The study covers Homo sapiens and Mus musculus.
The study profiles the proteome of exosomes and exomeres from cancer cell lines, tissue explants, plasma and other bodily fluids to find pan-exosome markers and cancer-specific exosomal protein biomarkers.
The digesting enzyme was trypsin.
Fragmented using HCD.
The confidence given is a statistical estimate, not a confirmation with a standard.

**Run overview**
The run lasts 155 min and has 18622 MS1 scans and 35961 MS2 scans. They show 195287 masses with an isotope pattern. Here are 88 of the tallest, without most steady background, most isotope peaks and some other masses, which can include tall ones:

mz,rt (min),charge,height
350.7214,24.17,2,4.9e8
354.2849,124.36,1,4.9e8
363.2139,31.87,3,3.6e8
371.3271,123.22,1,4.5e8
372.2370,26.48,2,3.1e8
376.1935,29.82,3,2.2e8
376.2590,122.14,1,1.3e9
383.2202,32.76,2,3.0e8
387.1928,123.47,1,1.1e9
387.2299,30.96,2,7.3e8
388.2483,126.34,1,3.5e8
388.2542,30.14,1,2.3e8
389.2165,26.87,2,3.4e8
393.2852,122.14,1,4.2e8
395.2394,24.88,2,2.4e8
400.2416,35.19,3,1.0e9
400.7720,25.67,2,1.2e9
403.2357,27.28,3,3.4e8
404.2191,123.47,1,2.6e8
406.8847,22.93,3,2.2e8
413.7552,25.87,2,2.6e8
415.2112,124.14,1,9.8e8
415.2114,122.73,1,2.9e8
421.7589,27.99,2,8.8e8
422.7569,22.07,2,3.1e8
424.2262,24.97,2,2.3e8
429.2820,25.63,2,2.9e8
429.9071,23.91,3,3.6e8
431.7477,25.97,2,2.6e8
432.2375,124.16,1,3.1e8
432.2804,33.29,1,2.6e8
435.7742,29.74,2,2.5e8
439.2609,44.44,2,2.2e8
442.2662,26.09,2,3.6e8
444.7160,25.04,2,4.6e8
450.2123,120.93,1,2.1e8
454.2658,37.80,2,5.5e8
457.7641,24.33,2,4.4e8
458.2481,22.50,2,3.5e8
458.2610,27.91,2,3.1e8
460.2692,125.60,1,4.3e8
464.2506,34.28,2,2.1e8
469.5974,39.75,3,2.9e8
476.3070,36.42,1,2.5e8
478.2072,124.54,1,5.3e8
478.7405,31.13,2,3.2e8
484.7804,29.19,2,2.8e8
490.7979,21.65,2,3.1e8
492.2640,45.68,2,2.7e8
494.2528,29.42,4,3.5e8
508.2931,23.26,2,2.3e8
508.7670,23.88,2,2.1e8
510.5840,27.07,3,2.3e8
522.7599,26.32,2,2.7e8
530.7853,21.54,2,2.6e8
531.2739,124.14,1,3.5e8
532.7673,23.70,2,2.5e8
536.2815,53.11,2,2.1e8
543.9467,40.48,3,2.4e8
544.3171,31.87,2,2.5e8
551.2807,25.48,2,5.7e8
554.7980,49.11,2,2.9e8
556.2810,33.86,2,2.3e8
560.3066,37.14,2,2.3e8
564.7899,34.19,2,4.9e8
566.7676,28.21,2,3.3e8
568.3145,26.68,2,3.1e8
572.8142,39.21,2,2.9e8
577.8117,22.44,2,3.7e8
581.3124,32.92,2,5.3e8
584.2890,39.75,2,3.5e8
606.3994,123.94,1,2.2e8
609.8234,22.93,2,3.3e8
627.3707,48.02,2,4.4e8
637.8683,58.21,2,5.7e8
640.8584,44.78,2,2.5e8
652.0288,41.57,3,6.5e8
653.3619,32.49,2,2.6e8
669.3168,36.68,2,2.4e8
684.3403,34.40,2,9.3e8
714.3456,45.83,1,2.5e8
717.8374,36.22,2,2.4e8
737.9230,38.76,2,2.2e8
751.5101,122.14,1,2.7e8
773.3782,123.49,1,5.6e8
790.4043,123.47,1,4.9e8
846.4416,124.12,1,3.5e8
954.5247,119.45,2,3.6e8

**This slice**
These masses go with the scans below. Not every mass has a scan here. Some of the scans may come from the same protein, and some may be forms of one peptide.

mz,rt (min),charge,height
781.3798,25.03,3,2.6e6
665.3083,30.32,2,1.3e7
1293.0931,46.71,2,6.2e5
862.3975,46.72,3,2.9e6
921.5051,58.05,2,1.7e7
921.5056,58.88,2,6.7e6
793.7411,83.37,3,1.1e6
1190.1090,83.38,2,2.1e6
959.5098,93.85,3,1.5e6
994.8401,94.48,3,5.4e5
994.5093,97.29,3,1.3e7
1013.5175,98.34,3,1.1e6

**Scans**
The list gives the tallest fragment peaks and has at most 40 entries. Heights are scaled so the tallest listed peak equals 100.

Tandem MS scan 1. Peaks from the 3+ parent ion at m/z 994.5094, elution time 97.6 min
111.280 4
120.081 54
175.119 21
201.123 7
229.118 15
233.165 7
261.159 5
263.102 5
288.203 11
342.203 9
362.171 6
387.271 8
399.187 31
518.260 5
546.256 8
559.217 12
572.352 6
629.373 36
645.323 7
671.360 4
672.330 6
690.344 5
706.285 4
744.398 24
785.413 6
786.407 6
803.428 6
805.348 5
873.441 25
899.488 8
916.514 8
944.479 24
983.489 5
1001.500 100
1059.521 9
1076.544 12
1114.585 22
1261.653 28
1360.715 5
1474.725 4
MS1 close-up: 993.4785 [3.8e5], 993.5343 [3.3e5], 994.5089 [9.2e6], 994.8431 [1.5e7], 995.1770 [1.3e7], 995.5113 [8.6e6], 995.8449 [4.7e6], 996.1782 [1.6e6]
Peak labels: 120.081: immonium F | 175.119: y1 | 201.123: a2 | 229.118: b2 | 233.165: int. IF-CO | 261.159: int. IF | 263.102: int. DF | 288.203: y2 | 342.203: b3 | 362.171: int. VDF | 387.271: y3 | 399.187: int. PSVD | 546.256: int. PSVDF | 572.352: y5 | 629.373: y6 | 645.323: int. PSVDFV | 672.330: b6-H2O | 690.344: b6 | 744.398: y7 | 785.413: b7-H2O | 786.407: b7-NH3 | 803.428: b7 | 873.441: y8 | 899.488: b8-NH3 | 916.514: b8 | 944.479: y9 | 983.489: y10-H2O | 1001.500: y10 | 1059.521: b9-NH3 | 1076.544: b9 | 1114.585: y11 | 1261.653: y12 | 1360.715: y13 | 1474.725: b13
Proposed peptides:
1) EVIFNSLLC(cam)PSVDFVFLGAEDGGQVLR [confident, 99%]
Protein: Alpha-2-macroglobulin (A2M, Q7SIH1, Bos taurus), a common contaminant

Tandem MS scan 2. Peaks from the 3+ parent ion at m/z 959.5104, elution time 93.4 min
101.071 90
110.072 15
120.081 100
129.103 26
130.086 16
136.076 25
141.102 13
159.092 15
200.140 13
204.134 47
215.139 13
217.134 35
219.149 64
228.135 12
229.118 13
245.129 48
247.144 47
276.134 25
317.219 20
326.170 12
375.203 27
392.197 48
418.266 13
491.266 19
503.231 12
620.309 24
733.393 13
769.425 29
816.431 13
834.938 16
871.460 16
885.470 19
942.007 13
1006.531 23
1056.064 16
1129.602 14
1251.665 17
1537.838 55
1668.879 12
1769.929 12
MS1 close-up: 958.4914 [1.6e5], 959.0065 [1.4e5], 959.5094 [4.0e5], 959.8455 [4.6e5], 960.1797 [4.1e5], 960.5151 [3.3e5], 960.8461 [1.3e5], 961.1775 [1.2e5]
Peak labels: none
Proposed peptides: unknown

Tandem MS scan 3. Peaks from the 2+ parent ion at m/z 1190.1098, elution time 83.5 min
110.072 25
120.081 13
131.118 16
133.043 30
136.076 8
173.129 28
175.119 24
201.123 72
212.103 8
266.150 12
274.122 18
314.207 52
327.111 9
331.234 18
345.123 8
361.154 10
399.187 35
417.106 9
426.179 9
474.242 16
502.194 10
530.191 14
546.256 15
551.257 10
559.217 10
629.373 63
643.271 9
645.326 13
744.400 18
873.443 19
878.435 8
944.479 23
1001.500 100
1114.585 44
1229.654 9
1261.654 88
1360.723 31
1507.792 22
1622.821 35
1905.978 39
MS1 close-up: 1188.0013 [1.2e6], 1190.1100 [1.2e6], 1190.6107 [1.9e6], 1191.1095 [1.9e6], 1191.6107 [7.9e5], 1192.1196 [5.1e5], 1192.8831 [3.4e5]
Compared with scan 1, the neutral mass is about 602.30 Da lighter. Recurring here: that scan's y6, y7, y8, y9, y10, y11, y12 and y13. Shifted by that mass: that scan's b7 to 201.123 (b2 here), b8 to 314.207 (b3 here), b9 to 474.242 (b4 here).
Peak labels: 120.081: immonium F | 133.043: immonium C(cam) | 173.129: a2 | 175.119: y1 | 201.123: b2 | 274.122: int. LC(cam) | 314.207: b3 | 327.111: int. C(cam)PS-H2O | 345.123: int. C(cam)PS | 399.187: int. PSVD | 474.242: b4 | 546.256: int. PSVDF | 629.373: y6 | 645.326: int. PSVDFV | 744.400: y7 | 873.443: y8 | 944.479: y9 | 1001.500: y10 | 1114.585: y11 | 1261.654: y12 | 1360.723: y13 | 1507.792: y14 | 1622.821: y15 | 1905.978: y18
Proposed peptides:
1) SLLC(cam)PSVDFVFLGAEDGGQVLR [confident, 99%]
Protein: Alpha-2-macroglobulin (A2M, Q7SIH1, Bos taurus), a common contaminant

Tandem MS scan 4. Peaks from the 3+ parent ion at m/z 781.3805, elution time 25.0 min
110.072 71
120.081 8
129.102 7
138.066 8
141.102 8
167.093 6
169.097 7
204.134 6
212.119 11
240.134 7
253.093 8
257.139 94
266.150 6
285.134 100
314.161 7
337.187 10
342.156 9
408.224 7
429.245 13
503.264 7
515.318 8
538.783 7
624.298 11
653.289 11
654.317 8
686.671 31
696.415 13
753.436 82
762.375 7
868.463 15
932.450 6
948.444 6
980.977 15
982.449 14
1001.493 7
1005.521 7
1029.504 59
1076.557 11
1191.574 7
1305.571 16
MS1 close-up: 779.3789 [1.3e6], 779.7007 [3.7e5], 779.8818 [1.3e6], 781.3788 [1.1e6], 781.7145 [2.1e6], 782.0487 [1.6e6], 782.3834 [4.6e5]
Peak labels: none
Proposed peptides: unknown

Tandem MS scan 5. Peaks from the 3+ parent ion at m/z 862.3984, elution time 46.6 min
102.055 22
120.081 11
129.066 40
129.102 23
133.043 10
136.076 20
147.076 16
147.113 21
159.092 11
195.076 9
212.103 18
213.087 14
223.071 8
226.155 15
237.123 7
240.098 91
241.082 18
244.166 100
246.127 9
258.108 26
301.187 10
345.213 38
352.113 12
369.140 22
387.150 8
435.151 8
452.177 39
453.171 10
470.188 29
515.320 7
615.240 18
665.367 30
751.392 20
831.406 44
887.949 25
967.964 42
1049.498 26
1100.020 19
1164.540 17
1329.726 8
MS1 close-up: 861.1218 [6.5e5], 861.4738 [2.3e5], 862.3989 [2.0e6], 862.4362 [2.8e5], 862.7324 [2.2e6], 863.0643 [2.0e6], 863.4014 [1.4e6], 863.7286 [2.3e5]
Peak labels: 102.055: a1 | 129.102: y1-H2O | 133.043: immonium C(cam) | 136.076: immonium Y | 147.113: y1 | 159.092: immonium W | 226.155: y2-H2O | 240.098: b2-H2O | 241.082: b2-NH3 | 244.166: y2 | 258.108: b2 | 345.213: y3 | 369.140: b3-H2O | 387.150: b3 | 470.188: b4-H2O | 515.320: y5 | 665.367: y12^2+ | 751.392: y14^2+ | 831.406: y15^2+ | 887.949: y16^2+ | 967.964: y17^2+ | 1049.498: y18^2+ | 1100.020: y19^2+ | 1164.540: y20^2+ | 1329.726: y12
Proposed peptides:
1) EQETYC(cam)IC(cam)GN(deam)GRQTVSWAVTPK [confident, 98%]
Protein: Alpha-2-macroglobulin (A2M, Q7SIH1, Bos taurus), a common contaminant

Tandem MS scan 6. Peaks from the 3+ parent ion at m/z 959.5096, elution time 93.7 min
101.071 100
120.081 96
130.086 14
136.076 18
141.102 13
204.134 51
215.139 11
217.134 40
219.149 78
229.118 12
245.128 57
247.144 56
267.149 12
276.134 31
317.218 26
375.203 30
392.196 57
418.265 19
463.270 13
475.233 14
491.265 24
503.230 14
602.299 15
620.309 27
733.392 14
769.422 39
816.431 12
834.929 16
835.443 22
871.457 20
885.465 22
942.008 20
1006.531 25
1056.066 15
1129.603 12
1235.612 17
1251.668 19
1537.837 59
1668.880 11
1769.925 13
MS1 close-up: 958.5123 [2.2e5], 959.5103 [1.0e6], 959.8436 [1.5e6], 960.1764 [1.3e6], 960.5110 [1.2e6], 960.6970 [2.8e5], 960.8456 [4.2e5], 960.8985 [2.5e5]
Peak labels: none
Proposed peptides: unknown

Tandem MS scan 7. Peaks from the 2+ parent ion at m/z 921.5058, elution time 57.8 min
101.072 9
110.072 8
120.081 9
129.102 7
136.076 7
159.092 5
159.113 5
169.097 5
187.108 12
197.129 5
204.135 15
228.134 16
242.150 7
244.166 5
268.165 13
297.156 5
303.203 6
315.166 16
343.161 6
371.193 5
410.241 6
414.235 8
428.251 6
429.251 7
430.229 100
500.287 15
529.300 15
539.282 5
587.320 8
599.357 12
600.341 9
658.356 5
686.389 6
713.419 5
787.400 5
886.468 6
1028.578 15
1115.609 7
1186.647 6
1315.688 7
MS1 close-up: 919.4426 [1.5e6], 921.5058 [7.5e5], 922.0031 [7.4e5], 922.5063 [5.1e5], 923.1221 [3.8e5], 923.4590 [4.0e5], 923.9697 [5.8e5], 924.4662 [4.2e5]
Peak labels: 101.072: immonium Q | 120.081: immonium F | 129.102: y1-H2O | 159.113: a2 | 169.097: b2-H2O | 187.108: b2 | 197.129: int. VP | 228.134: int. VQ | 242.150: int. QL | 268.165: b3-H2O | 315.166: y2-H2O | 371.193: int. QLE | 414.235: b4 | 428.251: int. SVQL | 429.251: int. PAFL | 430.229: y3 | 500.287: int. PAFLA | 529.300: y4 | 599.357: int. PAFLAV | 600.341: y5 | 713.419: y6 | 1028.578: y9 | 1115.609: y10 | 1186.647: y11 | 1315.688: y12
Proposed peptides:
1) VSVQLEASPAFLAVPE(cam)K [tentative, 40%]
2) VSVQLEASPAFLAVPEK(cam) [doubtful, 35%]
Localization is not certain.
Protein: Alpha-2-macroglobulin (A2M, Q7SIH1, Bos taurus), a common contaminant, if the peptide is right

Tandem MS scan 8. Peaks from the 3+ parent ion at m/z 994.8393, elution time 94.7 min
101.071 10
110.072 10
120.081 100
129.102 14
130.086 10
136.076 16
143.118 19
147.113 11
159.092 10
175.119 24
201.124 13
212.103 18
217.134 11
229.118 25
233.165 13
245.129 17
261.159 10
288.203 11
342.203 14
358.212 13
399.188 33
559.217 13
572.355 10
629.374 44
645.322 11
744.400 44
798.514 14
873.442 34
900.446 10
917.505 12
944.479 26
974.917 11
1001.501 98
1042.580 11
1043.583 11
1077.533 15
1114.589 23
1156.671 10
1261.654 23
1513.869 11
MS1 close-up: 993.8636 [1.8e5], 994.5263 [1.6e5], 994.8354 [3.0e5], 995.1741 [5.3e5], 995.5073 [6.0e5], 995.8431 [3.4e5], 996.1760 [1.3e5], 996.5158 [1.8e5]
Relative to scan 1, this peptide measures about 0.99 Da heavier. Recurring here: that scan's y5, y6, y7, y8, y9, y10, y11 and y12. Shifted by that mass: that scan's b8 to 917.505, b9 to 1077.533.
Peak labels: 101.071: immonium Q | 120.081: immonium F | 175.119: y1 | 201.124: a2 | 229.118: b2 | 233.165: int. IF-CO | 261.159: int. IF | 288.203: y2 | 342.203: b3 | 399.188: int. PSVD | 572.355: y5 | 629.374: y6 | 645.322: int. PSVDFV | 744.400: y7 | 873.442: y8 | 917.505: b8 | 944.479: y9 | 1001.501: y10 | 1077.533: b9 | 1114.589: y11 | 1261.654: y12
Proposed peptides:
1) EVIFN(deam)SLLC(cam)PSVDFVFLGAEDGGQVLR [fairly confident, 90%]
Protein: Alpha-2-macroglobulin (A2M, Q7SIH1, Bos taurus), a common contaminant

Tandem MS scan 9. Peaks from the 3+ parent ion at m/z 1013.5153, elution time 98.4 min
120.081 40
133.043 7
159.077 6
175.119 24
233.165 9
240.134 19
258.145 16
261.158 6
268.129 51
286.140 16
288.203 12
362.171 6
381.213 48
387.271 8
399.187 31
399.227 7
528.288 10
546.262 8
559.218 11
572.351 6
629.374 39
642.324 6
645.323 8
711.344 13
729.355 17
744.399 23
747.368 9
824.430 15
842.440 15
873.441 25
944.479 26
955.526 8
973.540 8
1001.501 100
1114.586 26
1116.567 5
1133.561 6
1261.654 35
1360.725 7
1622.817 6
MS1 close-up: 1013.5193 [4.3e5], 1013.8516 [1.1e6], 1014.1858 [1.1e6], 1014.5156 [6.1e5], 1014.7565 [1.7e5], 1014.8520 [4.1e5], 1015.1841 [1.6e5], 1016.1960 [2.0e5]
Compared with scan 1, this peptide measures about 57.02 Da heavier. The peaks in common include scan 1's y6, y7, y8, y9, y10, y11, y12 and y13. Shifted by that mass: that scan's b2 to 286.140, b3 to 399.227, b6 to 747.368, b8 to 973.540, b9 to 1133.561.
Peak labels: 120.081: immonium F | 133.043: immonium C(cam) | 159.077: a1 | 175.119: y1 | 233.165: int. IF-CO | 258.145: a2 | 261.158: int. IF | 268.129: b2-H2O | 286.140: b2 | 288.203: y2 | 362.171: int. VDF | 381.213: b3-H2O | 387.271: y3 | 399.187: int. PSVD | 399.227: b3 | 572.351: y5 | 629.374: y6 | 642.324: b5-H2O | 645.323: int. PSVDFV | 729.355: b6-H2O | 744.399: y7 | 747.368: b6 | 842.440: b7-H2O | 873.441: y8 | 944.479: y9 | 955.526: b8-H2O | 973.540: b8 | 1001.501: y10 | 1114.586: y11 | 1133.561: b9 | 1261.654: y12 | 1360.725: y13 | 1622.817: y15
Proposed peptides:
1) E(cam)VIFNSLLC(cam)PSVDFVFLGAEDGGQVLR [tentative, 50%]
2) (cam)-EVIFNSLLC(cam)PSVDFVFLGAEDGGQVLR [doubtful, 15%]
Localization is not certain.
Protein: Alpha-2-macroglobulin (A2M, Q7SIH1, Bos taurus), a common contaminant, if the peptide is right

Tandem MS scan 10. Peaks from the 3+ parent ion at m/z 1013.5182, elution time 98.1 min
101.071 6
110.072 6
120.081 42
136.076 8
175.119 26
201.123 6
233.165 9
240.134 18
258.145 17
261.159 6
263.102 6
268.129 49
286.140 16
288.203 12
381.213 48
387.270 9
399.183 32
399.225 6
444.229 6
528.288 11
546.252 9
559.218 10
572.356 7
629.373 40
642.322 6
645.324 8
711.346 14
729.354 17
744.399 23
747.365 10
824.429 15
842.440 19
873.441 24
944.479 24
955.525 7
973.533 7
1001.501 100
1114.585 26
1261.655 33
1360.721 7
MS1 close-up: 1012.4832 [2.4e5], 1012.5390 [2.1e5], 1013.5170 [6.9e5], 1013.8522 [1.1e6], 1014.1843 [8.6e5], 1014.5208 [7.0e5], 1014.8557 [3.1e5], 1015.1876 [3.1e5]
Peak labels: 101.071: immonium Q | 120.081: immonium F | 175.119: y1 | 201.123: int. SL | 233.165: int. IF-CO | 258.145: a2 | 261.159: int. IF | 263.102: int. DF | 268.129: b2-H2O | 286.140: b2 | 288.203: y2 | 381.213: b3-H2O | 387.270: y3 | 399.225: b3 | 546.252: int. PSVDF | 572.356: y5 | 629.373: y6 | 642.322: b5-H2O | 645.324: int. PSVDFV | 729.354: b6-H2O | 744.399: y7 | 747.365: b6 | 842.440: b7-H2O | 873.441: y8 | 944.479: y9 | 955.525: b8-H2O | 973.533: b8 | 1001.501: y10 | 1114.585: y11 | 1261.655: y12 | 1360.721: y13
Proposed peptides:
1) E(cam)VIFNSLLC(cam)PSVDFVFLGAEDGGQVLR [tentative, 40%]
2) (cam)-EVIFNSLLC(cam)PSVDFVFLGAEDGGQVLR [doubtful, 25%]
Localization is not certain.
Protein: Alpha-2-macroglobulin (A2M, Q7SIH1, Bos taurus), a common contaminant, if the peptide is right

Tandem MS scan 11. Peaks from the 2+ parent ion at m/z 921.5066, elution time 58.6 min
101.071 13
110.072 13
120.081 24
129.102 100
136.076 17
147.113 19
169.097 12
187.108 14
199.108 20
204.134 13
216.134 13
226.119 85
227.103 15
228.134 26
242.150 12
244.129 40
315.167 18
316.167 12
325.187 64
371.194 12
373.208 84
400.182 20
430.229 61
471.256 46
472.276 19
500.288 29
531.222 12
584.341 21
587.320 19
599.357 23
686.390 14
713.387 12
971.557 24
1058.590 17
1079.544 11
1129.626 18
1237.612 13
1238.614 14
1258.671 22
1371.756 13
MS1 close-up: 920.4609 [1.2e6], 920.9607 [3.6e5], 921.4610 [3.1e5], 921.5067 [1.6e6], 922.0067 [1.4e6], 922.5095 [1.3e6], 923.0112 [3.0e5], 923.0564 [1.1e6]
Peak labels: 101.071: immonium Q | 120.081: immonium F | 129.102: a1 | 147.113: y1 | 169.097: int. PA | 187.108: int. SV | 199.108: int. PE-CO | 216.134: a2 | 226.119: b2-H2O | 227.103: int. PE | 228.134: int. VQ | 242.150: int. QL | 244.129: b2 | 315.167: int. SVQ | 316.167: int. PAF | 325.187: b3-H2O | 371.194: int. QLE | 373.208: y3 | 471.256: b4 | 472.276: y4 | 500.288: int. PAFLA | 584.341: b5 | 599.357: int. PAFLAV | 713.387: b6 | 971.557: y9 | 1058.590: y10 | 1129.626: y11 | 1258.671: y12 | 1371.756: y13
Proposed peptides:
1) (cam)-VSVQLEASPAFLAVPEK [leaning, 70%]
Protein: Alpha-2-macroglobulin (A2M, Q7SIH1, Bos taurus), a common contaminant, if the peptide is right

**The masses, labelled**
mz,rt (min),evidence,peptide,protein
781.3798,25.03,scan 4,unlabelled,-
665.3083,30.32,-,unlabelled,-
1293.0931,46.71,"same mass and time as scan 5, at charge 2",EQETYC(cam)IC(cam)GN(deam)GRQTVSWAVTPK,"A2M of Bos taurus, a contaminant"
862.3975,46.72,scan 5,EQETYC(cam)IC(cam)GN(deam)GRQTVSWAVTPK,"A2M of Bos taurus, a contaminant"
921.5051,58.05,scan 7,VSVQLEASPAFLAVPE(cam)K (only a guess),"A2M of Bos taurus, a contaminant, if the peptide is right"
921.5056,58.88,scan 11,(cam)-VSVQLEASPAFLAVPEK (uncertain),"A2M of Bos taurus, a contaminant, if the peptide is right"
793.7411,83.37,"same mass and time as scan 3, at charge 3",SLLC(cam)PSVDFVFLGAEDGGQVLR,"A2M of Bos taurus, a contaminant"
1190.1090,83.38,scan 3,SLLC(cam)PSVDFVFLGAEDGGQVLR,"A2M of Bos taurus, a contaminant"
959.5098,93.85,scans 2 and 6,unlabelled,-
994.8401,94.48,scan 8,EVIFN(deam)SLLC(cam)PSVDFVFLGAEDGGQVLR,"A2M of Bos taurus, a contaminant"
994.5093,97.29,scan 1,EVIFNSLLC(cam)PSVDFVFLGAEDGGQVLR,"A2M of Bos taurus, a contaminant"
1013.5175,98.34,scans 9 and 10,E(cam)VIFNSLLC(cam)PSVDFVFLGAEDGGQVLR (uncertain),"A2M of Bos taurus, a contaminant, if the peptide is right"

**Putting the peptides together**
- Scans 1, 3, 5 and 8: 3 peptides of Alpha-2-macroglobulin (A2M, Q7SIH1, Bos taurus), a common contaminant. These scans cover residues 843-864 and 914-940 of its 1510 residues. Scans 7, 9, 10 and 11 may belong here too.